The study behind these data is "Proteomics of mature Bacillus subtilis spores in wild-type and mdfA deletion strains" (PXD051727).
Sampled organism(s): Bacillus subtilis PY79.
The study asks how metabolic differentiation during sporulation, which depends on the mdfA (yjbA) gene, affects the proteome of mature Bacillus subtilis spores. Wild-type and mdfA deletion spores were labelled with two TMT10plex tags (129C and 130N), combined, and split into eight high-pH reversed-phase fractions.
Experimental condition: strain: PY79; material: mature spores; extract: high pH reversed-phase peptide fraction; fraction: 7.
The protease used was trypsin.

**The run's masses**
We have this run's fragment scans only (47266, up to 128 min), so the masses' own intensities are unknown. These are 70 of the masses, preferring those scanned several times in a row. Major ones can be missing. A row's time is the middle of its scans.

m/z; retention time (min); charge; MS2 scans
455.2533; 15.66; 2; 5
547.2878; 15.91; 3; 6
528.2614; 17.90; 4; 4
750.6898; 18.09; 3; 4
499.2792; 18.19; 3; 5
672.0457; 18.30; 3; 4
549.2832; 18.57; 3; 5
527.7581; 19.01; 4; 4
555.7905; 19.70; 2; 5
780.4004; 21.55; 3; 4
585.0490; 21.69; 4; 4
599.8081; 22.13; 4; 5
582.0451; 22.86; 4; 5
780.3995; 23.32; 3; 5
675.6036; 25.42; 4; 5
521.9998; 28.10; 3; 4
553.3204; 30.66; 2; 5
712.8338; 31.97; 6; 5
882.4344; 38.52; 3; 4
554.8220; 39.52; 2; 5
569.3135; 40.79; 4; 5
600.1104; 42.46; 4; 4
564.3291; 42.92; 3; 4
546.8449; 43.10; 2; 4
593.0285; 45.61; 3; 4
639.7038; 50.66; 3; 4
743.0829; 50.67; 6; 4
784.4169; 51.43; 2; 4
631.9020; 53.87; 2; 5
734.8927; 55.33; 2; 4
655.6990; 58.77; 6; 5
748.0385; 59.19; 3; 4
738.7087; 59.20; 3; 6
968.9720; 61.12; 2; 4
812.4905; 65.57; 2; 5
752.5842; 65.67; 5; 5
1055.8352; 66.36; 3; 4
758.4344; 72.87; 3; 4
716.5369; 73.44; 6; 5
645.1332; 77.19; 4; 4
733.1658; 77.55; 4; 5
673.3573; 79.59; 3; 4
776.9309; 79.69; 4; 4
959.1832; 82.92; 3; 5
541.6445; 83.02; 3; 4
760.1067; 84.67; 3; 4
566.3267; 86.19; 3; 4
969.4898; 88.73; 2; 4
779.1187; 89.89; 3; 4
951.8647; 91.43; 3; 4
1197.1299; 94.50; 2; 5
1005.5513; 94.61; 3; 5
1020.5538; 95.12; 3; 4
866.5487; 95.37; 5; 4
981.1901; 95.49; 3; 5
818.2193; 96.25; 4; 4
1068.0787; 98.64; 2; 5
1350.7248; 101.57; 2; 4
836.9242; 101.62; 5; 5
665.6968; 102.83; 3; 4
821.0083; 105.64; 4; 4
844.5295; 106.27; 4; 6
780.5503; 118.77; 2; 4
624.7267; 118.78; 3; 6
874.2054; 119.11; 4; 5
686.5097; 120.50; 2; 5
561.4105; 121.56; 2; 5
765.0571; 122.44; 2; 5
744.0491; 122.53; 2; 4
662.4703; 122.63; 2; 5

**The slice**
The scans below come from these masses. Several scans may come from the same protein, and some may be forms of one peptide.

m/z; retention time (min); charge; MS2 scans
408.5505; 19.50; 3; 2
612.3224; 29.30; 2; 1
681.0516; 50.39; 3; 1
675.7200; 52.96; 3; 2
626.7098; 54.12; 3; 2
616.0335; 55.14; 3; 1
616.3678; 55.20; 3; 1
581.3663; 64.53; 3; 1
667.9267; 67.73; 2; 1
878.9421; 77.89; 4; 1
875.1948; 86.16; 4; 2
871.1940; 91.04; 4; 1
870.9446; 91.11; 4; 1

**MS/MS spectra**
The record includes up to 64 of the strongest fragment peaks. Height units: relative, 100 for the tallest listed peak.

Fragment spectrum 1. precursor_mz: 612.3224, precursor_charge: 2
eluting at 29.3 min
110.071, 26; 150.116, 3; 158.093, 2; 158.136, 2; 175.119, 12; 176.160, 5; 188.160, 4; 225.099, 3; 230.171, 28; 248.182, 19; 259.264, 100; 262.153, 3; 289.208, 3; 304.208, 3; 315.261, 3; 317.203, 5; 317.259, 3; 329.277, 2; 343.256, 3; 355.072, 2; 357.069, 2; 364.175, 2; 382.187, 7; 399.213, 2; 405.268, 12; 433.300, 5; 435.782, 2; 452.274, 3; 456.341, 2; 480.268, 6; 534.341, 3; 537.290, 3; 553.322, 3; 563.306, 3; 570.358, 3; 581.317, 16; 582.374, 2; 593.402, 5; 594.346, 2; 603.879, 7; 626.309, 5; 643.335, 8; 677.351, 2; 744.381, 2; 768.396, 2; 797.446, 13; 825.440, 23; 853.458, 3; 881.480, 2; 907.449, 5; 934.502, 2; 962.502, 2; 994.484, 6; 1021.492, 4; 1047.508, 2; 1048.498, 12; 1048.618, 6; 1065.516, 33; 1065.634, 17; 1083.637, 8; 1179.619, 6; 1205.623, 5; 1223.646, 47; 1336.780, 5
ID: [+229.1629]-SYTPFHSR
P(correct): 99%
Assignments:
110.071, 26 <H immonium>; 150.116, 3 <n/a>; 158.093, 2 <y1-17>; 158.136, 2 <n/a>; 175.119, 12 <y1>; 176.160, 5 <n/a>; 188.160, 4 <n/a>; 225.099, 3 <n/a>; 230.171, 28 <whole tag>; 248.182, 19 <n/a>; 259.264, 100 <n/a>; 262.153, 3 <y2>; 289.208, 3 <a1>; 304.208, 3 <n/a>; 315.261, 3 <n/a>; 317.203, 5 <b1>; 317.259, 3 <n/a>; 329.277, 2 <n/a>; 343.256, 3 <n/a>; 355.072, 2 <n/a>; 357.069, 2 <n/a>; 364.175, 2 <n/a>; 382.187, 7 <y3-17>; 399.213, 2 <y3>; 405.268, 12 <n/a>; 433.300, 5 <n/a>; 435.782, 2 <n/a>; 452.274, 3 <a2>; 456.341, 2 <n/a>; 480.268, 6 <b2>; 534.341, 3 <n/a>; 537.290, 3 <n/a>; 553.322, 3 <a3>; 563.306, 3 <b3-18>; 570.358, 3 <n/a>; 581.317, 16 <b3>; 582.374, 2 <n/a>; 593.402, 5 <n/a>; 594.346, 2 <n/a>; 603.879, 7 <n/a>; 626.309, 5 <y5-17>; 643.335, 8 <y5>; 677.351, 2 <n/a>; 744.381, 2 <y6>; 768.396, 2 <n/a>; 797.446, 13 <a5>; 825.440, 23 <b5>; 853.458, 3 <n/a>; 881.480, 2 <n/a>; 907.449, 5 <y7>; 934.502, 2 <a6>; 962.502, 2 <b6>; 994.484, 6 <n/a>; 1021.492, 4 <n/a>; 1047.508, 2 <n/a>; 1048.498, 12 <n/a>; 1048.618, 6 <n/a>; 1065.516, 33 <n/a>; 1065.634, 17 <n/a>; 1083.637, 8 <n/a>; 1179.619, 6 <n/a>; 1205.623, 5 <n/a>; 1223.646, 47 <precursor>; 1336.780, 5 <n/a>

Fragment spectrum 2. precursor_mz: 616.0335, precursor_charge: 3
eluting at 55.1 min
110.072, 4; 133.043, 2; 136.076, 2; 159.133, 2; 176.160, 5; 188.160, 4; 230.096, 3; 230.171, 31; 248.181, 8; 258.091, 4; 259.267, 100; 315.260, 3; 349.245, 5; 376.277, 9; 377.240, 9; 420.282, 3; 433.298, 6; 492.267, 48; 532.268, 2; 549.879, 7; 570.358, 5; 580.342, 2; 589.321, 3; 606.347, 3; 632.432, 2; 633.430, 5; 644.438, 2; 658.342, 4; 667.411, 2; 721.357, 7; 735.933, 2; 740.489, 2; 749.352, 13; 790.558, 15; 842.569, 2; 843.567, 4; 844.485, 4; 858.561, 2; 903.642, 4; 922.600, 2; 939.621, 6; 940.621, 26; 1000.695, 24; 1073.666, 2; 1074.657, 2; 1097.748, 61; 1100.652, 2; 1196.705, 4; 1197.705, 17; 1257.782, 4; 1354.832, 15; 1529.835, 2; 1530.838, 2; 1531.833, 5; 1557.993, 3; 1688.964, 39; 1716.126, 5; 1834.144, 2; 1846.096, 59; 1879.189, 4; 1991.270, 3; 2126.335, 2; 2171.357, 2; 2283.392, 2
ID: [+229.1629]-FDPC[+57.0215]PPIGK[+229.1629]K[+229.1629]
P(correct): 98%
Assignments:
110.072, 4 <n/a>; 133.043, 2 <C(cam) immonium>; 136.076, 2 <n/a>; 159.133, 2 <n/a>; 176.160, 5 <n/a>; 188.160, 4 <n/a>; 230.096, 3 <n/a>; 230.171, 31 <whole tag>; 248.181, 8 <n/a>; 258.091, 4 <n/a>; 259.267, 100 <n/a>; 315.260, 3 <n/a>; 349.245, 5 <a1>; 376.277, 9 <y1>; 377.240, 9 <b1>; 420.282, 3 <n/a>; 433.298, 6 <n/a>; 492.267, 48 <b2>; 532.268, 2 <n/a>; 549.879, 7 <n/a>; 570.358, 5 <n/a>; 580.342, 2 <n/a>; 589.321, 3 <b3>; 606.347, 3 <n/a>; 632.432, 2 <n/a>; 633.430, 5 <n/a>; 644.438, 2 <n/a>; 658.342, 4 <n/a>; 667.411, 2 <n/a>; 721.357, 7 <a4>; 735.933, 2 <n/a>; 740.489, 2 <n/a>; 749.352, 13 <b4>; 790.558, 15 <y3>; 842.569, 2 <n/a>; 843.567, 4 <n/a>; 844.485, 4 <n/a>; 858.561, 2 <n/a>; 903.642, 4 <y4>; 922.600, 2 <n/a>; 939.621, 6 <n/a>; 940.621, 26 <n/a>; 1000.695, 24 <y5>; 1073.666, 2 <n/a>; 1074.657, 2 <n/a>; 1097.748, 61 <y6>; 1100.652, 2 <n/a>; 1196.705, 4 <n/a>; 1197.705, 17 <n/a>; 1257.782, 4 <y7>; 1354.832, 15 <y8>; 1529.835, 2 <n/a>; 1530.838, 2 <n/a>; 1531.833, 5 <n/a>; 1557.993, 3 <n/a>; 1688.964, 39 <n/a>; 1716.126, 5 <n/a>; 1834.144, 2 <n/a>; 1846.096, 59 <precursor>; 1879.189, 4 <n/a>; 1991.270, 3 <n/a>; 2126.335, 2 <n/a>; 2171.357, 2 <n/a>; 2283.392, 2 <n/a>

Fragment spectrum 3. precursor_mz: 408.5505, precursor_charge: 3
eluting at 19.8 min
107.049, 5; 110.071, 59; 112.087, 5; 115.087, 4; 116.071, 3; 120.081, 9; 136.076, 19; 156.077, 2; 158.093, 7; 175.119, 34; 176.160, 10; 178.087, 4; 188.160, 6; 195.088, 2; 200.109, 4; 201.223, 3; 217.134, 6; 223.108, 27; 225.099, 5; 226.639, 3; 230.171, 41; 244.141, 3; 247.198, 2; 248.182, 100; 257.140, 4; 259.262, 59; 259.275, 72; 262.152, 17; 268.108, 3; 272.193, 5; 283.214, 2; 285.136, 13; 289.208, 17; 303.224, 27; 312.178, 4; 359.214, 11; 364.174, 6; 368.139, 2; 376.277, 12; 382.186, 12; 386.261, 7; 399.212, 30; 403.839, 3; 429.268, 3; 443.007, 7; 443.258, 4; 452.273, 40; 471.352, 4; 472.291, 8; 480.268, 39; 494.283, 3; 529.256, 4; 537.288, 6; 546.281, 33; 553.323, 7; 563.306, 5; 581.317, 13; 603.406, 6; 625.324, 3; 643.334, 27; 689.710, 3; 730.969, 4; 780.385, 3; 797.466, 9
Same neutral mass as scan 1, in a different charge state, but 10 min earlier. Shared peaks include that scan's b2, b3, y1, y2, y3 and y5.
ID: [+229.1629]-SYTPFHSR
P(correct): 99%
Assignments:
107.049, 5 <n/a>; 110.071, 59 <H immonium>; 112.087, 5 <R-17 immonium>; 115.087, 4 <n/a>; 116.071, 3 <n/a>; 120.081, 9 <F immonium>; 136.076, 19 <Y immonium>; 156.077, 2 <n/a>; 158.093, 7 <y1-17>; 175.119, 34 <y1>; 176.160, 10 <n/a>; 178.087, 4 <n/a>; 188.160, 6 <n/a>; 195.088, 2 <n/a>; 200.109, 4 <y3^2>; 201.223, 3 <n/a>; 217.134, 6 <n/a>; 223.108, 27 <n/a>; 225.099, 5 <int. HS>; 226.639, 3 <n/a>; 230.171, 41 <whole tag>; 244.141, 3 <y2-18>; 247.198, 2 <n/a>; 248.182, 100 <n/a>; 257.140, 4 <int. FH-28>; 259.262, 59 <n/a>; 259.275, 72 <n/a>; 262.152, 17 <y2>; 268.108, 3 <n/a>; 272.193, 5 <n/a>; 283.214, 2 <n/a>; 285.136, 13 <int. FH>; 289.208, 17 <a1>; 303.224, 27 <n/a>; 312.178, 4 <n/a>; 359.214, 11 <n/a>; 364.174, 6 <n/a>; 368.139, 2 <n/a>; 376.277, 12 <n/a>; 382.186, 12 <y3-17>; 386.261, 7 <n/a>; 399.212, 30 <y3>; 403.839, 3 <n/a>; 429.268, 3 <n/a>; 443.007, 7 <n/a>; 443.258, 4 <n/a>; 452.273, 40 <a2>; 471.352, 4 <n/a>; 472.291, 8 <n/a>; 480.268, 39 <b2>; 494.283, 3 <n/a>; 529.256, 4 <y4-17>; 537.288, 6 <n/a>; 546.281, 33 <y4>; 553.323, 7 <a3>; 563.306, 5 <b3-18>; 581.317, 13 <b3>; 603.406, 6 <n/a>; 625.324, 3 <y5-18>; 643.334, 27 <y5>; 689.710, 3 <n/a>; 730.969, 4 <n/a>; 780.385, 3 <n/a>; 797.466, 9 <n/a>

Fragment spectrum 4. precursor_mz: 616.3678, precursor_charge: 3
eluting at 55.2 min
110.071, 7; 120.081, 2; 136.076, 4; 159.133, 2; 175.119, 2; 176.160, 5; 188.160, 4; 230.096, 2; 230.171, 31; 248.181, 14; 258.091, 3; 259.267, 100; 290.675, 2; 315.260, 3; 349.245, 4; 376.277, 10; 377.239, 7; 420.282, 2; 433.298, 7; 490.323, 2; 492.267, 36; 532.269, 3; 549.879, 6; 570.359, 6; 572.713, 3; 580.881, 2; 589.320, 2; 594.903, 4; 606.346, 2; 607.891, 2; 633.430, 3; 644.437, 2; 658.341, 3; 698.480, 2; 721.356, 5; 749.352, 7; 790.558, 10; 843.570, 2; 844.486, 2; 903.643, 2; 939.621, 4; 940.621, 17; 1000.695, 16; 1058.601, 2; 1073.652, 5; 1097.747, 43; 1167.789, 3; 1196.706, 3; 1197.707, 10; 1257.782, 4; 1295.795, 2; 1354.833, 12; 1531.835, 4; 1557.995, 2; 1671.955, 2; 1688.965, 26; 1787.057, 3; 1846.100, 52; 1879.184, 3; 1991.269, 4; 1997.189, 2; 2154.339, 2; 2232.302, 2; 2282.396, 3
ID: [+229.1629]-FDPC[+57.0215]PPIGK[+229.1629]K[+229.1629] at M+1
P(correct): 98%
Assignments:
110.071, 7 <n/a>; 120.081, 2 <F immonium>; 136.076, 4 <n/a>; 159.133, 2 <n/a>; 175.119, 2 <n/a>; 176.160, 5 <n/a>; 188.160, 4 <n/a>; 230.096, 2 <n/a>; 230.171, 31 <whole tag>; 248.181, 14 <n/a>; 258.091, 3 <n/a>; 259.267, 100 <n/a>; 290.675, 2 <n/a>; 315.260, 3 <n/a>; 349.245, 4 <a1>; 376.277, 10 <y1>; 377.239, 7 <b1>; 420.282, 2 <n/a>; 433.298, 7 <n/a>; 490.323, 2 <n/a>; 492.267, 36 <b2>; 532.269, 3 <n/a>; 549.879, 6 <n/a>; 570.359, 6 <n/a>; 572.713, 3 <n/a>; 580.881, 2 <n/a>; 589.320, 2 <b3>; 594.903, 4 <n/a>; 606.346, 2 <n/a>; 607.891, 2 <n/a>; 633.430, 3 <n/a>; 644.437, 2 <n/a>; 658.341, 3 <n/a>; 698.480, 2 <n/a>; 721.356, 5 <a4>; 749.352, 7 <b4>; 790.558, 10 <y3>; 843.570, 2 <n/a>; 844.486, 2 <n/a>; 903.643, 2 <y4>; 939.621, 4 <n/a>; 940.621, 17 <n/a>; 1000.695, 16 <y5>; 1058.601, 2 <n/a>; 1073.652, 5 <n/a>; 1097.747, 43 <y6>; 1167.789, 3 <n/a>; 1196.706, 3 <n/a>; 1197.707, 10 <n/a>; 1257.782, 4 <y7>; 1295.795, 2 <n/a>; 1354.833, 12 <y8>; 1531.835, 4 <n/a>; 1557.995, 2 <n/a>; 1671.955, 2 <n/a>; 1688.965, 26 <n/a>; 1787.057, 3 <n/a>; 1846.100, 52 <precursor>; 1879.184, 3 <n/a>; 1991.269, 4 <n/a>; 1997.189, 2 <n/a>; 2154.339, 2 <n/a>; 2232.302, 2 <n/a>; 2282.396, 3 <n/a>

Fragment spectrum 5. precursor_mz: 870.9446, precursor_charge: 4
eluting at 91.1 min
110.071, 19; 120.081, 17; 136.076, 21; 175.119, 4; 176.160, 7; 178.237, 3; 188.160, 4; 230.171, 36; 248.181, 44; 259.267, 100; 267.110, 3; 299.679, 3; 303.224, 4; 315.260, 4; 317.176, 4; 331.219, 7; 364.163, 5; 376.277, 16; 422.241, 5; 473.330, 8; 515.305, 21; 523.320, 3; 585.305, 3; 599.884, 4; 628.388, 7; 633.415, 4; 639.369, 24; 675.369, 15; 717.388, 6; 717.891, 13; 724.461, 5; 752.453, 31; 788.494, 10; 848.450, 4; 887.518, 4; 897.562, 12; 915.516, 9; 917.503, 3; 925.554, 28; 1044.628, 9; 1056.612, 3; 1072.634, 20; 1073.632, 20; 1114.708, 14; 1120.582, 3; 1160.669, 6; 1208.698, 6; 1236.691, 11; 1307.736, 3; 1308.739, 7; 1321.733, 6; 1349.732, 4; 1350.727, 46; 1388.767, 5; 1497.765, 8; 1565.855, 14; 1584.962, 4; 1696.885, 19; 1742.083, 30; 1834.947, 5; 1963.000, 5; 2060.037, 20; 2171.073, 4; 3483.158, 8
ID: [+229.1629]-TPPNLYMTFQPEHMEQFSPMEALRK[+229.1629]
P(correct): 90%
Assignments:
110.071, 19 <H immonium>; 120.081, 17 <F immonium>; 136.076, 21 <Y immonium>; 175.119, 4 <n/a>; 176.160, 7 <n/a>; 178.237, 3 <n/a>; 188.160, 4 <n/a>; 230.171, 36 <whole tag>; 248.181, 44 <n/a>; 259.267, 100 <n/a>; 267.110, 3 <n/a>; 299.679, 3 <n/a>; 303.224, 4 <a1>; 315.260, 4 <n/a>; 317.176, 4 <n/a>; 331.219, 7 <b1>; 364.163, 5 <int. PEH>; 376.277, 16 <y1>; 422.241, 5 <int. PPNL>; 473.330, 8 <n/a>; 515.305, 21 <n/a>; 523.320, 3 <n/a>; 585.305, 3 <int. PPNLY>; 599.884, 4 <n/a>; 628.388, 7 <n/a>; 633.415, 4 <n/a>; 639.369, 24 <b4>; 675.369, 15 <n/a>; 717.388, 6 <n/a>; 717.891, 13 <n/a>; 724.461, 5 <a5>; 752.453, 31 <b5>; 788.494, 10 <n/a>; 848.450, 4 <y12^2>; 887.518, 4 <a6>; 897.562, 12 <n/a>; 915.516, 9 <b6>; 917.503, 3 <n/a>; 925.554, 28 <n/a>; 1044.628, 9 <n/a>; 1056.612, 3 <y7-17>; 1072.634, 20 <n/a>; 1073.632, 20 <y7>; 1114.708, 14 <n/a>; 1120.582, 3 <n/a>; 1160.669, 6 <y8>; 1208.698, 6 <n/a>; 1236.691, 11 <n/a>; 1307.736, 3 <y9>; 1308.739, 7 <n/a>; 1321.733, 6 <n/a>; 1349.732, 4 <n/a>; 1350.727, 46 <n/a>; 1388.767, 5 <n/a>; 1497.765, 8 <n/a>; 1565.855, 14 <n/a>; 1584.962, 4 <n/a>; 1696.885, 19 <n/a>; 1742.083, 30 <n/a>; 1834.947, 5 <n/a>; 1963.000, 5 <n/a>; 2060.037, 20 <n/a>; 2171.073, 4 <n/a>; 3483.158, 8 <n/a>
Further peaks fit a co-eluting peptide: [+229.1629]-AVDIPGTILGLSK[+229.1629] [z=2] - b3 515.305, b4 628.388, y4 633.415, y9 1114.708

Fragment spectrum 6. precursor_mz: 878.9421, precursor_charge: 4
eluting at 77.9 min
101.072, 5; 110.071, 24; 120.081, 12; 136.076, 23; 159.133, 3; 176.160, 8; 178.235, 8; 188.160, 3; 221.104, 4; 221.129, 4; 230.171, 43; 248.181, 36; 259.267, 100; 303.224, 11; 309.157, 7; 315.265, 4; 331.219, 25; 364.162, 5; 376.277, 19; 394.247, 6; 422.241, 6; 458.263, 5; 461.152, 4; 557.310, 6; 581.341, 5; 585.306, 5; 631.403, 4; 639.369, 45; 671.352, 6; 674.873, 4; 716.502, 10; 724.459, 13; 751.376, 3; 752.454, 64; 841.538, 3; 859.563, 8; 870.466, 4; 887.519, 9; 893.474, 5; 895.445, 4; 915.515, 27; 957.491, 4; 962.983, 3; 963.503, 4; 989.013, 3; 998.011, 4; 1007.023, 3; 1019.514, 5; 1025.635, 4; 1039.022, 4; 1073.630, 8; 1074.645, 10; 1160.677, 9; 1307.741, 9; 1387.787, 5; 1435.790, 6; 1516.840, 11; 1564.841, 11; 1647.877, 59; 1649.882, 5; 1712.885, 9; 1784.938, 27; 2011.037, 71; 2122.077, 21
Against scan 5, this peptide measures about 31.99 Da heavier. The peaks in common include that scan's b1, b4, b5, b6, y1, y7, y8 and y9.
ID: [+229.1629]-TPPNLYM[+15.9949]TFQPEHM[+15.9949]EQFSPMEALRK[+229.1629]
P(correct): 90%
Assignments:
101.072, 5 <Q immonium>; 110.071, 24 <H immonium>; 120.081, 12 <F immonium>; 136.076, 23 <Y immonium>; 159.133, 3 <n/a>; 176.160, 8 <n/a>; 178.235, 8 <n/a>; 188.160, 3 <n/a>; 221.104, 4 <n/a>; 221.129, 4 <n/a>; 230.171, 43 <whole tag>; 248.181, 36 <n/a>; 259.267, 100 <n/a>; 303.224, 11 <a1>; 309.157, 7 <int. PPN>; 315.265, 4 <n/a>; 331.219, 25 <b1>; 364.162, 5 <int. PEH>; 376.277, 19 <y1>; 394.247, 6 <n/a>; 422.241, 6 <int. PPNL>; 458.263, 5 <n/a>; 461.152, 4 <n/a>; 557.310, 6 <n/a>; 581.341, 5 <n/a>; 585.306, 5 <int. PPNLY>; 631.403, 4 <n/a>; 639.369, 45 <b4>; 671.352, 6 <n/a>; 674.873, 4 <n/a>; 716.502, 10 <y4>; 724.459, 13 <a5>; 751.376, 3 <n/a>; 752.454, 64 <b5>; 841.538, 3 <n/a>; 859.563, 8 <n/a>; 870.466, 4 <n/a>; 887.519, 9 <a6>; 893.474, 5 <n/a>; 895.445, 4 <n/a>; 915.515, 27 <b6>; 957.491, 4 <n/a>; 962.983, 3 <n/a>; 963.503, 4 <n/a>; 989.013, 3 <n/a>; 998.011, 4 <n/a>; 1007.023, 3 <n/a>; 1019.514, 5 <n/a>; 1025.635, 4 <n/a>; 1039.022, 4 <n/a>; 1073.630, 8 <y7>; 1074.645, 10 <n/a>; 1160.677, 9 <y8>; 1307.741, 9 <y9>; 1387.787, 5 <n/a>; 1435.790, 6 <y10>; 1516.840, 11 <n/a>; 1564.841, 11 <y11>; 1647.877, 59 <y12-64>; 1649.882, 5 <n/a>; 1712.885, 9 <n/a>; 1784.938, 27 <y13-64>; 2011.037, 71 <y15-64>; 2122.077, 21 <n/a>

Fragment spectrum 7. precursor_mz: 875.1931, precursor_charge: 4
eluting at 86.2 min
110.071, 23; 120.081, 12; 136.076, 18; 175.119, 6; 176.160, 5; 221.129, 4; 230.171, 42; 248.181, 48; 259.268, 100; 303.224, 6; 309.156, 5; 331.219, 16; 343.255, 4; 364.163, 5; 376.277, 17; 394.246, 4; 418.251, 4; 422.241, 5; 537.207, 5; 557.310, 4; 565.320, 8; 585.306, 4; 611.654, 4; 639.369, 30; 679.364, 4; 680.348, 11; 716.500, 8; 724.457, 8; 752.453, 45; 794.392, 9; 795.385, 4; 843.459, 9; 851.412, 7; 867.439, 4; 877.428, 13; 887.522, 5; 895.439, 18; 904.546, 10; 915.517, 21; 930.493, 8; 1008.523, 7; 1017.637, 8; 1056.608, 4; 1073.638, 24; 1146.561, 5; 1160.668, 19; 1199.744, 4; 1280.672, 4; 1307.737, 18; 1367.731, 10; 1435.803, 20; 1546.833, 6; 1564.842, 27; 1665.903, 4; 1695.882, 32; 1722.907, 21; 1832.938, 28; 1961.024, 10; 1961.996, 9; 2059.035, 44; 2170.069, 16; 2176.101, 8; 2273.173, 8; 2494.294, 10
ID: [+229.1629]-TPPNLYM[+15.9949]TFQPEHMEQFSPMEALRK[+229.1629] at M+1
P(correct): 98%
Assignments:
110.071, 23 <H immonium>; 120.081, 12 <F immonium>; 136.076, 18 <Y immonium>; 175.119, 6 <n/a>; 176.160, 5 <n/a>; 221.129, 4 <n/a>; 230.171, 42 <whole tag>; 248.181, 48 <n/a>; 259.268, 100 <n/a>; 303.224, 6 <a1>; 309.156, 5 <int. PPN>; 331.219, 16 <b1>; 343.255, 4 <n/a>; 364.163, 5 <int. PEH>; 376.277, 17 <y1>; 394.246, 4 <n/a>; 418.251, 4 <n/a>; 422.241, 5 <int. PPNL>; 537.207, 5 <n/a>; 557.310, 4 <n/a>; 565.320, 8 <n/a>; 585.306, 4 <int. PPNLY>; 611.654, 4 <y13^3>; 639.369, 30 <b4>; 679.364, 4 <n/a>; 680.348, 11 <n/a>; 716.500, 8 <y4>; 724.457, 8 <a5>; 752.453, 45 <b5>; 794.392, 9 <n/a>; 795.385, 4 <n/a>; 843.459, 9 <n/a>; 851.412, 7 <n/a>; 867.439, 4 <n/a>; 877.428, 13 <n/a>; 887.522, 5 <a6>; 895.439, 18 <n/a>; 904.546, 10 <n/a>; 915.517, 21 <b6>; 930.493, 8 <n/a>; 1008.523, 7 <n/a>; 1017.637, 8 <n/a>; 1056.608, 4 <y7-17>; 1073.638, 24 <y7>; 1146.561, 5 <n/a>; 1160.668, 19 <y8>; 1199.744, 4 <n/a>; 1280.672, 4 <n/a>; 1307.737, 18 <y9>; 1367.731, 10 <n/a>; 1435.803, 20 <y10>; 1546.833, 6 <y11-18>; 1564.842, 27 <y11>; 1665.903, 4 <n/a>; 1695.882, 32 <y12>; 1722.907, 21 <n/a>; 1832.938, 28 <y13>; 1961.024, 10 <n/a>; 1961.996, 9 <y14>; 2059.035, 44 <y15>; 2170.069, 16 <y16-17>; 2176.101, 8 <n/a>; 2273.173, 8 <n/a>; 2494.294, 10 <n/a>

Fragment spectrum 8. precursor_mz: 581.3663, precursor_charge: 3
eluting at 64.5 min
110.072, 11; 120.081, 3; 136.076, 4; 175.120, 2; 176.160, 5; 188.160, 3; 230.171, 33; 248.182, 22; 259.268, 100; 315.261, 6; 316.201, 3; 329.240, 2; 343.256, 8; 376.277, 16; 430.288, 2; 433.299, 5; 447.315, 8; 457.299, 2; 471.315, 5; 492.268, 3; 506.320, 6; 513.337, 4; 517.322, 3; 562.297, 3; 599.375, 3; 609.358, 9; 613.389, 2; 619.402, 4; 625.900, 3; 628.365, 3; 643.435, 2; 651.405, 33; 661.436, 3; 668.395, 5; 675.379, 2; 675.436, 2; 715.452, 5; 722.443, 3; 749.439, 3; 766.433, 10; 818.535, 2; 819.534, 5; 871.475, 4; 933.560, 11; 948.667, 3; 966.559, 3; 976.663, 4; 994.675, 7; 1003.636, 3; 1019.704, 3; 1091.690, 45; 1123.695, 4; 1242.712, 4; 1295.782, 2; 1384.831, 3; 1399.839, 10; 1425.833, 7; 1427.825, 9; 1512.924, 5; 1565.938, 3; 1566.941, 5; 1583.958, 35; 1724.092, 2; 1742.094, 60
ID: [+229.1629]-LYLK[+229.1629]N[+0.9840]GFAK[+229.1629]
P(correct): 99%
Assignments:
110.072, 11 <n/a>; 120.081, 3 <F immonium>; 136.076, 4 <Y immonium>; 175.120, 2 <n/a>; 176.160, 5 <n/a>; 188.160, 3 <n/a>; 230.171, 33 <whole tag>; 248.182, 22 <n/a>; 259.268, 100 <n/a>; 315.261, 6 <a1>; 316.201, 3 <n/a>; 329.240, 2 <n/a>; 343.256, 8 <b1>; 376.277, 16 <y1>; 430.288, 2 <y2-17>; 433.299, 5 <n/a>; 447.315, 8 <y2>; 457.299, 2 <n/a>; 471.315, 5 <n/a>; 492.268, 3 <n/a>; 506.320, 6 <b2>; 513.337, 4 <n/a>; 517.322, 3 <n/a>; 562.297, 3 <n/a>; 599.375, 3 <n/a>; 609.358, 9 <n/a>; 613.389, 2 <n/a>; 619.402, 4 <b3>; 625.900, 3 <n/a>; 628.365, 3 <n/a>; 643.435, 2 <n/a>; 651.405, 33 <y4>; 661.436, 3 <n/a>; 668.395, 5 <n/a>; 675.379, 2 <n/a>; 675.436, 2 <n/a>; 715.452, 5 <n/a>; 722.443, 3 <n/a>; 749.439, 3 <int. YLK[+229.1629]N[+0.9840]>; 766.433, 10 <y5>; 818.535, 2 <n/a>; 819.534, 5 <n/a>; 871.475, 4 <n/a>; 933.560, 11 <n/a>; 948.667, 3 <a4>; 966.559, 3 <n/a>; 976.663, 4 <b4>; 994.675, 7 <n/a>; 1003.636, 3 <n/a>; 1019.704, 3 <n/a>; 1091.690, 45 <b5>; 1123.695, 4 <y6>; 1242.712, 4 <n/a>; 1295.782, 2 <b7>; 1384.831, 3 <n/a>; 1399.839, 10 <y8>; 1425.833, 7 <n/a>; 1427.825, 9 <n/a>; 1512.924, 5 <n/a>; 1565.938, 3 <n/a>; 1566.941, 5 <n/a>; 1583.958, 35 <n/a>; 1724.092, 2 <n/a>; 1742.094, 60 <precursor>

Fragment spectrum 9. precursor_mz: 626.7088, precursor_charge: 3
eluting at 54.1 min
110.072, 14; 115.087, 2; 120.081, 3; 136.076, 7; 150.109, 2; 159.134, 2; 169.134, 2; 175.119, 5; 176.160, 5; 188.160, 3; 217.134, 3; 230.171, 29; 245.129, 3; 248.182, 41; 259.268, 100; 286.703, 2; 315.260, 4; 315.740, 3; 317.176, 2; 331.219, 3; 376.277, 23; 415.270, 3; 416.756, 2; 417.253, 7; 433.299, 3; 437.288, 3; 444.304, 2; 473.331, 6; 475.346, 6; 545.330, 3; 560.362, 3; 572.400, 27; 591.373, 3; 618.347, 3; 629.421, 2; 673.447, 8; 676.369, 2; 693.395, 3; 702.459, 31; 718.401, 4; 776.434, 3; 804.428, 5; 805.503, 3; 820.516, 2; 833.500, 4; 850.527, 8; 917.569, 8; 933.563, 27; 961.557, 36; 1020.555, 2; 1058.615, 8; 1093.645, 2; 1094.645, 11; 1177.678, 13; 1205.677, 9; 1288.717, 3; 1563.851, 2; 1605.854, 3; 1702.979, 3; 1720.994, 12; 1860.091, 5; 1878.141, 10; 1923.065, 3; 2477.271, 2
ID: [+229.1629]-K[+229.1629]DMQPFTPVK[+229.1629]
P(correct): 99%
Assignments:
110.072, 14 <n/a>; 115.087, 2 <n/a>; 120.081, 3 <F immonium>; 136.076, 7 <n/a>; 150.109, 2 <n/a>; 159.134, 2 <n/a>; 169.134, 2 <n/a>; 175.119, 5 <n/a>; 176.160, 5 <n/a>; 188.160, 3 <n/a>; 217.134, 3 <n/a>; 230.171, 29 <whole tag>; 245.129, 3 <n/a>; 248.182, 41 <n/a>; 259.268, 100 <n/a>; 286.703, 2 <y3^2>; 315.260, 4 <n/a>; 315.740, 3 <n/a>; 317.176, 2 <n/a>; 331.219, 3 <n/a>; 376.277, 23 <y1>; 415.270, 3 <n/a>; 416.756, 2 <n/a>; 417.253, 7 <b3^2>; 433.299, 3 <n/a>; 437.288, 3 <n/a>; 444.304, 2 <n/a>; 473.331, 6 <n/a>; 475.346, 6 <y2>; 545.330, 3 <n/a>; 560.362, 3 <n/a>; 572.400, 27 <y3>; 591.373, 3 <n/a>; 618.347, 3 <n/a>; 629.421, 2 <n/a>; 673.447, 8 <y4>; 676.369, 2 <n/a>; 693.395, 3 <b8-18^2>; 702.459, 31 <b2>; 718.401, 4 <n/a>; 776.434, 3 <n/a>; 804.428, 5 <n/a>; 805.503, 3 <a3>; 820.516, 2 <y5>; 833.500, 4 <b3>; 850.527, 8 <n/a>; 917.569, 8 <y6>; 933.563, 27 <a4>; 961.557, 36 <b4>; 1020.555, 2 <n/a>; 1058.615, 8 <b5>; 1093.645, 2 <n/a>; 1094.645, 11 <n/a>; 1177.678, 13 <a6>; 1205.677, 9 <b6>; 1288.717, 3 <b7-18>; 1563.851, 2 <n/a>; 1605.854, 3 <n/a>; 1702.979, 3 <n/a>; 1720.994, 12 <n/a>; 1860.091, 5 <n/a>; 1878.141, 10 <n/a>; 1923.065, 3 <n/a>; 2477.271, 2 <n/a>

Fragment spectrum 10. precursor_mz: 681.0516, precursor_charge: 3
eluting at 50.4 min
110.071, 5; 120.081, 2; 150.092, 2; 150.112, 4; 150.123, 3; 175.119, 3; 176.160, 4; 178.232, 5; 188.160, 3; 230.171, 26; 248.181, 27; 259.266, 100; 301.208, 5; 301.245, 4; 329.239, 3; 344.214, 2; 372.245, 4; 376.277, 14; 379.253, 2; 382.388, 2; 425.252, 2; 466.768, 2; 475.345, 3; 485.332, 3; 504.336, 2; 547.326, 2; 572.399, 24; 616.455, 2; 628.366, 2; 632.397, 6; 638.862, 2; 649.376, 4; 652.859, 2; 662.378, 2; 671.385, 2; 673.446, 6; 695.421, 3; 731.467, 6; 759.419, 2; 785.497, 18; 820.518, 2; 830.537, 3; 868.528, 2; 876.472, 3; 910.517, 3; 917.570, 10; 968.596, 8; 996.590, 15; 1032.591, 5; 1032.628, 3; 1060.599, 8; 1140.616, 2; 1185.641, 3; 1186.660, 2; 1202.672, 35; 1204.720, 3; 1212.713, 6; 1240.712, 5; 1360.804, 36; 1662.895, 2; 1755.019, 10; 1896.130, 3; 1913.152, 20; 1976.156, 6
Against scan 9, this peptide measures about 163.03 Da heavier. The peaks in common include that scan's y1, y2, y3, y4, y5 and y6.
ID: [+229.1629]-M[+15.9949]K[+229.1629]DM[+15.9949]QPFTPVK[+229.1629]
P(correct): 90%
Assignments:
110.071, 5 <n/a>; 120.081, 2 <F immonium>; 150.092, 2 <n/a>; 150.112, 4 <n/a>; 150.123, 3 <n/a>; 175.119, 3 <n/a>; 176.160, 4 <n/a>; 178.232, 5 <n/a>; 188.160, 3 <n/a>; 230.171, 26 <whole tag>; 248.181, 27 <n/a>; 259.266, 100 <n/a>; 301.208, 5 <n/a>; 301.245, 4 <n/a>; 329.239, 3 <n/a>; 344.214, 2 <n/a>; 372.245, 4 <n/a>; 376.277, 14 <y1>; 379.253, 2 <n/a>; 382.388, 2 <n/a>; 425.252, 2 <b3^2>; 466.768, 2 <n/a>; 475.345, 3 <y2>; 485.332, 3 <n/a>; 504.336, 2 <n/a>; 547.326, 2 <n/a>; 572.399, 24 <y3>; 616.455, 2 <n/a>; 628.366, 2 <n/a>; 632.397, 6 <n/a>; 638.862, 2 <n/a>; 649.376, 4 <n/a>; 652.859, 2 <n/a>; 662.378, 2 <n/a>; 671.385, 2 <n/a>; 673.446, 6 <y4>; 695.421, 3 <n/a>; 731.467, 6 <n/a>; 759.419, 2 <n/a>; 785.497, 18 <b3-64>; 820.518, 2 <y5>; 830.537, 3 <n/a>; 868.528, 2 <n/a>; 876.472, 3 <n/a>; 910.517, 3 <n/a>; 917.570, 10 <y6>; 968.596, 8 <n/a>; 996.590, 15 <n/a>; 1032.591, 5 <n/a>; 1032.628, 3 <n/a>; 1060.599, 8 <n/a>; 1140.616, 2 <n/a>; 1185.641, 3 <n/a>; 1186.660, 2 <n/a>; 1202.672, 35 <n/a>; 1204.720, 3 <n/a>; 1212.713, 6 <n/a>; 1240.712, 5 <n/a>; 1360.804, 36 <n/a>; 1662.895, 2 <n/a>; 1755.019, 10 <n/a>; 1896.130, 3 <n/a>; 1913.152, 20 <n/a>; 1976.156, 6 <n/a>

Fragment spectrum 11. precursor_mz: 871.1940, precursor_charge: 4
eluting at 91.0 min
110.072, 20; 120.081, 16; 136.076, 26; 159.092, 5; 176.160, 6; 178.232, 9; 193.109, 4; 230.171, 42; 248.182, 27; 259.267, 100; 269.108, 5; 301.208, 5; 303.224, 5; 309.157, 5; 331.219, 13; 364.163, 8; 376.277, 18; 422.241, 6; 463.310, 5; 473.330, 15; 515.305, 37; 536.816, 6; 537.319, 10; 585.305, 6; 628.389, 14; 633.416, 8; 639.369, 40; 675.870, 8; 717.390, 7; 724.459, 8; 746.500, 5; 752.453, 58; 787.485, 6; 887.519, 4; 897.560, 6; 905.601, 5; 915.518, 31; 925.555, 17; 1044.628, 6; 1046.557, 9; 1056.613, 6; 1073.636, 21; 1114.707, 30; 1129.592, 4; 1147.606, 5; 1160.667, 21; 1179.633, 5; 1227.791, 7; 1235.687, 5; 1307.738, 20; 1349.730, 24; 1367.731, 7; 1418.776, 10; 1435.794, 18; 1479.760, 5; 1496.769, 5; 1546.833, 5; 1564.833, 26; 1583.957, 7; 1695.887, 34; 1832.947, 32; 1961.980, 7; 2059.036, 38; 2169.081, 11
ID: [+229.1629]-TPPNLYMTFQPEHMEQFSPMEALRK[+229.1629] at M+1
P(correct): 98%
Assignments:
110.072, 20 <H immonium>; 120.081, 16 <F immonium>; 136.076, 26 <Y immonium>; 159.092, 5 <n/a>; 176.160, 6 <n/a>; 178.232, 9 <n/a>; 193.109, 4 <n/a>; 230.171, 42 <whole tag>; 248.182, 27 <n/a>; 259.267, 100 <n/a>; 269.108, 5 <int. HM>; 301.208, 5 <n/a>; 303.224, 5 <a1>; 309.157, 5 <int. PPN>; 331.219, 13 <b1>; 364.163, 8 <int. PEH>; 376.277, 18 <y1>; 422.241, 6 <int. PPNL>; 463.310, 5 <n/a>; 473.330, 15 <n/a>; 515.305, 37 <n/a>; 536.816, 6 <n/a>; 537.319, 10 <y7^2>; 585.305, 6 <int. PPNLY>; 628.389, 14 <n/a>; 633.416, 8 <n/a>; 639.369, 40 <b4>; 675.870, 8 <n/a>; 717.390, 7 <n/a>; 724.459, 8 <a5>; 746.500, 5 <n/a>; 752.453, 58 <b5>; 787.485, 6 <n/a>; 887.519, 4 <a6>; 897.560, 6 <n/a>; 905.601, 5 <n/a>; 915.518, 31 <b6>; 925.555, 17 <n/a>; 1044.628, 6 <n/a>; 1046.557, 9 <b7>; 1056.613, 6 <y7-17>; 1073.636, 21 <y7>; 1114.707, 30 <n/a>; 1129.592, 4 <b8-18>; 1147.606, 5 <b8>; 1160.667, 21 <y8>; 1179.633, 5 <n/a>; 1227.791, 7 <n/a>; 1235.687, 5 <n/a>; 1307.738, 20 <y9>; 1349.730, 24 <n/a>; 1367.731, 7 <n/a>; 1418.776, 10 <y10-17>; 1435.794, 18 <y10>; 1479.760, 5 <n/a>; 1496.769, 5 <n/a>; 1546.833, 5 <y11-18>; 1564.833, 26 <y11>; 1583.957, 7 <n/a>; 1695.887, 34 <y12>; 1832.947, 32 <y13>; 1961.980, 7 <y14>; 2059.036, 38 <y15>; 2169.081, 11 <y16-18>

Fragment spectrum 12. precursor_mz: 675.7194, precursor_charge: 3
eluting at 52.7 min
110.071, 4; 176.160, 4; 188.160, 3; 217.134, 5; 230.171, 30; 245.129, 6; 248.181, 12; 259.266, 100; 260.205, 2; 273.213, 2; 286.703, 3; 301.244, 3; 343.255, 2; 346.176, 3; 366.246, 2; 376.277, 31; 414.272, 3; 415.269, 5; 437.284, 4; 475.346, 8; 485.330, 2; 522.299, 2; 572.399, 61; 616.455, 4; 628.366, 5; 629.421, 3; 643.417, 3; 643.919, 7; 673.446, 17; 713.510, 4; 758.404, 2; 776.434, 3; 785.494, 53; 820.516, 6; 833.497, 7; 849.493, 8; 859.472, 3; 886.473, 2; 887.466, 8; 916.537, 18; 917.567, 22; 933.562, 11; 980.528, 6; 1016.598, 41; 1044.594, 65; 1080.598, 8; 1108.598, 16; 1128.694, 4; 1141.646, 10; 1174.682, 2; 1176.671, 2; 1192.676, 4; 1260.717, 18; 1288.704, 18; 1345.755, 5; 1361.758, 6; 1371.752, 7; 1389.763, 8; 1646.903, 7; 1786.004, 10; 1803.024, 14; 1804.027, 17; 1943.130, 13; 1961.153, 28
Against scan 10, this peptide measures about 16.00 Da lighter. Shared peaks include scan 10's y1, y2, y3, y4, y5 and y6.
ID: [+229.1629]-M[+15.9949]K[+229.1629]DMQPFTPVK[+229.1629]
P(correct): 80%
Competing matches: [+229.1629]-MK[+229.1629]DM[+15.9949]QPFTPVK[+229.1629] - 20%
These differ only in where the modification sits.
Assignments (best match):
110.071, 4 <n/a>; 176.160, 4 <n/a>; 188.160, 3 <n/a>; 217.134, 5 <n/a>; 230.171, 30 <whole tag>; 245.129, 6 <n/a>; 248.181, 12 <n/a>; 259.266, 100 <n/a>; 260.205, 2 <n/a>; 273.213, 2 <n/a>; 286.703, 3 <y3^2>; 301.244, 3 <n/a>; 343.255, 2 <n/a>; 346.176, 3 <int. PFT>; 366.246, 2 <n/a>; 376.277, 31 <y1>; 414.272, 3 <n/a>; 415.269, 5 <n/a>; 437.284, 4 <n/a>; 475.346, 8 <y2>; 485.330, 2 <n/a>; 522.299, 2 <n/a>; 572.399, 61 <y3>; 616.455, 4 <n/a>; 628.366, 5 <n/a>; 629.421, 3 <n/a>; 643.417, 3 <n/a>; 643.919, 7 <n/a>; 673.446, 17 <y4>; 713.510, 4 <n/a>; 758.404, 2 <n/a>; 776.434, 3 <n/a>; 785.494, 53 <b3-64>; 820.516, 6 <y5>; 833.497, 7 <n/a>; 849.493, 8 <b3>; 859.472, 3 <n/a>; 886.473, 2 <n/a>; 887.466, 8 <n/a>; 916.537, 18 <b4-64>; 917.567, 22 <y6>; 933.562, 11 <n/a>; 980.528, 6 <b4>; 1016.598, 41 <n/a>; 1044.594, 65 <b5-64>; 1080.598, 8 <a5>; 1108.598, 16 <b5>; 1128.694, 4 <n/a>; 1141.646, 10 <b6-64>; 1174.682, 2 <n/a>; 1176.671, 2 <y8>; 1192.676, 4 <n/a>; 1260.717, 18 <n/a>; 1288.704, 18 <n/a>; 1345.755, 5 <n/a>; 1361.758, 6 <n/a>; 1371.752, 7 <n/a>; 1389.763, 8 <b8-64>; 1646.903, 7 <n/a>; 1786.004, 10 <n/a>; 1803.024, 14 <n/a>; 1804.027, 17 <n/a>; 1943.130, 13 <n/a>; 1961.153, 28 <n/a>

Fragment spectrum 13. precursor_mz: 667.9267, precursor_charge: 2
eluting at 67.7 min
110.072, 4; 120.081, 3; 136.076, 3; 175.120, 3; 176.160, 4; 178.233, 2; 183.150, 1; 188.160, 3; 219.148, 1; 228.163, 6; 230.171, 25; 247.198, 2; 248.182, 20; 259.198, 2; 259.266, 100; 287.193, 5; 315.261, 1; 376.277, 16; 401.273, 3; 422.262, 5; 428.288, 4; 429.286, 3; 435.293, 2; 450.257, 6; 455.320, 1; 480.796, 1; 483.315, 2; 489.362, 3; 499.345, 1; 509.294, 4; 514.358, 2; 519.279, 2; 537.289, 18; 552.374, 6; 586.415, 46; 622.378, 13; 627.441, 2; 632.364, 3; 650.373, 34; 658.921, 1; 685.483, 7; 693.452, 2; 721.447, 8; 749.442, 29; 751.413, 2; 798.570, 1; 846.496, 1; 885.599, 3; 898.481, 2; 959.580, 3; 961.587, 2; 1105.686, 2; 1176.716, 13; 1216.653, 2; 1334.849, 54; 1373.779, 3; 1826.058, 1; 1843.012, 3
ID: [+229.1629]-GYSLVPLK[+229.1629]
P(correct): 99%
Assignments:
110.072, 4 <n/a>; 120.081, 3 <n/a>; 136.076, 3 <Y immonium>; 175.120, 3 <n/a>; 176.160, 4 <n/a>; 178.233, 2 <n/a>; 183.150, 1 <n/a>; 188.160, 3 <n/a>; 219.148, 1 <n/a>; 228.163, 6 <n/a>; 230.171, 25 <whole tag>; 247.198, 2 <n/a>; 248.182, 20 <n/a>; 259.198, 2 <a1>; 259.266, 100 <n/a>; 287.193, 5 <b1>; 315.261, 1 <n/a>; 376.277, 16 <y1>; 401.273, 3 <n/a>; 422.262, 5 <a2>; 428.288, 4 <n/a>; 429.286, 3 <n/a>; 435.293, 2 <n/a>; 450.257, 6 <b2>; 455.320, 1 <n/a>; 480.796, 1 <n/a>; 483.315, 2 <n/a>; 489.362, 3 <y2>; 499.345, 1 <n/a>; 509.294, 4 <a3>; 514.358, 2 <n/a>; 519.279, 2 <b3-18>; 537.289, 18 <b3>; 552.374, 6 <n/a>; 586.415, 46 <y3>; 622.378, 13 <a4>; 627.441, 2 <n/a>; 632.364, 3 <b4-18>; 650.373, 34 <b4>; 658.921, 1 <precursor-18^2>; 685.483, 7 <y4>; 693.452, 2 <n/a>; 721.447, 8 <a5>; 749.442, 29 <b5>; 751.413, 2 <n/a>; 798.570, 1 <y5>; 846.496, 1 <b6>; 885.599, 3 <y6>; 898.481, 2 <n/a>; 959.580, 3 <b7>; 961.587, 2 <n/a>; 1105.686, 2 <n/a>; 1176.716, 13 <n/a>; 1216.653, 2 <n/a>; 1334.849, 54 <precursor>; 1373.779, 3 <n/a>; 1826.058, 1 <n/a>; 1843.012, 3 <n/a>

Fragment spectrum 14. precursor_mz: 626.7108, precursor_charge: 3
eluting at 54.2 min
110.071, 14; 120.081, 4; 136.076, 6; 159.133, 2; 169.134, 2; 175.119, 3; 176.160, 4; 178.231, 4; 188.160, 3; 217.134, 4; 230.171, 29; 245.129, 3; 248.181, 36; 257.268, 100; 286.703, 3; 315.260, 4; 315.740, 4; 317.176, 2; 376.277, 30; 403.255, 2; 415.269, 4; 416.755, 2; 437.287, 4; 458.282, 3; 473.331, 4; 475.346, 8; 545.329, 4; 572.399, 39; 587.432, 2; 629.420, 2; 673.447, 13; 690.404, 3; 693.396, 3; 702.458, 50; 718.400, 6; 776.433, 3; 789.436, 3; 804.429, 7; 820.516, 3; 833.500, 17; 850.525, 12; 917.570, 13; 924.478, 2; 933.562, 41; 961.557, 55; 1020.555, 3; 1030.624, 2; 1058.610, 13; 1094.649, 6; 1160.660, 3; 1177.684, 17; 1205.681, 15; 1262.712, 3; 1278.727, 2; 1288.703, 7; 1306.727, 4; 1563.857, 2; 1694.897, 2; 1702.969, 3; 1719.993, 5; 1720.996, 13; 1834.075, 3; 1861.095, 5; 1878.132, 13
Same precursor as scan 9 and at about the same time. Shared peaks include scan 9's b6, y1, y2, y3, y3^2, y4, y5 and y6.
ID: [+229.1629]-K[+229.1629]DMQPFTPVK[+229.1629]
P(correct): 99%
Assignments:
110.071, 14 <n/a>; 120.081, 4 <F immonium>; 136.076, 6 <n/a>; 159.133, 2 <n/a>; 169.134, 2 <n/a>; 175.119, 3 <n/a>; 176.160, 4 <n/a>; 178.231, 4 <n/a>; 188.160, 3 <n/a>; 217.134, 4 <int. PF-28>; 230.171, 29 <whole tag>; 245.129, 3 <int. PF>; 248.181, 36 <n/a>; 257.268, 100 <n/a>; 286.703, 3 <y3^2>; 315.260, 4 <n/a>; 315.740, 4 <n/a>; 317.176, 2 <n/a>; 376.277, 30 <y1>; 403.255, 2 <n/a>; 415.269, 4 <n/a>; 416.755, 2 <n/a>; 437.287, 4 <n/a>; 458.282, 3 <n/a>; 473.331, 4 <n/a>; 475.346, 8 <y2>; 545.329, 4 <n/a>; 572.399, 39 <y3>; 587.432, 2 <b1>; 629.420, 2 <n/a>; 673.447, 13 <y4>; 690.404, 3 <n/a>; 693.396, 3 <n/a>; 702.458, 50 <b2>; 718.400, 6 <n/a>; 776.433, 3 <n/a>; 789.436, 3 <n/a>; 804.429, 7 <n/a>; 820.516, 3 <y5>; 833.500, 17 <b3>; 850.525, 12 <n/a>; 917.570, 13 <y6>; 924.478, 2 <n/a>; 933.562, 41 <a4>; 961.557, 55 <b4>; 1020.555, 3 <n/a>; 1030.624, 2 <n/a>; 1058.610, 13 <b5>; 1094.649, 6 <n/a>; 1160.660, 3 <n/a>; 1177.684, 17 <a6>; 1205.681, 15 <b6>; 1262.712, 3 <n/a>; 1278.727, 2 <a7>; 1288.703, 7 <n/a>; 1306.727, 4 <b7>; 1563.857, 2 <n/a>; 1694.897, 2 <n/a>; 1702.969, 3 <n/a>; 1719.993, 5 <n/a>; 1720.996, 13 <n/a>; 1834.075, 3 <n/a>; 1861.095, 5 <n/a>; 1878.132, 13 <n/a>

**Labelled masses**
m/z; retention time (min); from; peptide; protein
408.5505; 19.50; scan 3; [+229.1629]-SYTPFHSR; cotJA
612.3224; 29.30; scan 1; [+229.1629]-SYTPFHSR; cotJA
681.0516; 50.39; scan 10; [+229.1629]-M[+15.9949]K[+229.1629]DM[+15.9949]QPFTPVK[+229.1629]; cotJA
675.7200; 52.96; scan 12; [+229.1629]-M[+15.9949]K[+229.1629]DMQPFTPVK[+229.1629] (site uncertain); cotJA
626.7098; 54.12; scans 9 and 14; [+229.1629]-K[+229.1629]DMQPFTPVK[+229.1629]; cotJA
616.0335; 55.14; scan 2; [+229.1629]-FDPC[+57.0215]PPIGK[+229.1629]K[+229.1629]; cotJA
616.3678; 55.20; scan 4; [+229.1629]-FDPC[+57.0215]PPIGK[+229.1629]K[+229.1629] at M+1; cotJA
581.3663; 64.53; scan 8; [+229.1629]-LYLK[+229.1629]N[+0.9840]GFAK[+229.1629]; smpB
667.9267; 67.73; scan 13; [+229.1629]-GYSLVPLK[+229.1629]; smpB
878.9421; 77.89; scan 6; [+229.1629]-TPPNLYM[+15.9949]TFQPEHM[+15.9949]EQFSPMEALRK[+229.1629]; cotJA
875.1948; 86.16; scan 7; [+229.1629]-TPPNLYM[+15.9949]TFQPEHMEQFSPMEALRK[+229.1629] at M+1; cotJA
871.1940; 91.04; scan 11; [+229.1629]-TPPNLYMTFQPEHMEQFSPMEALRK[+229.1629] at M+1; cotJA
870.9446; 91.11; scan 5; [+229.1629]-TPPNLYMTFQPEHMEQFSPMEALRK[+229.1629]; cotJA

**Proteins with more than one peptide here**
- Scans 1, 2, 3, 4, 5, 6, 7, 9, 10, 11, 12 and 14: 5 peptides of Protein CotJA (cotJA, Q45536). These scans cover residues 1-29 and 33-57 of its 82 residues.
- Scans 8 and 13: 2 peptides of SsrA-binding protein (smpB, O32230). These scans cover residues 102-118 of its 156 residues.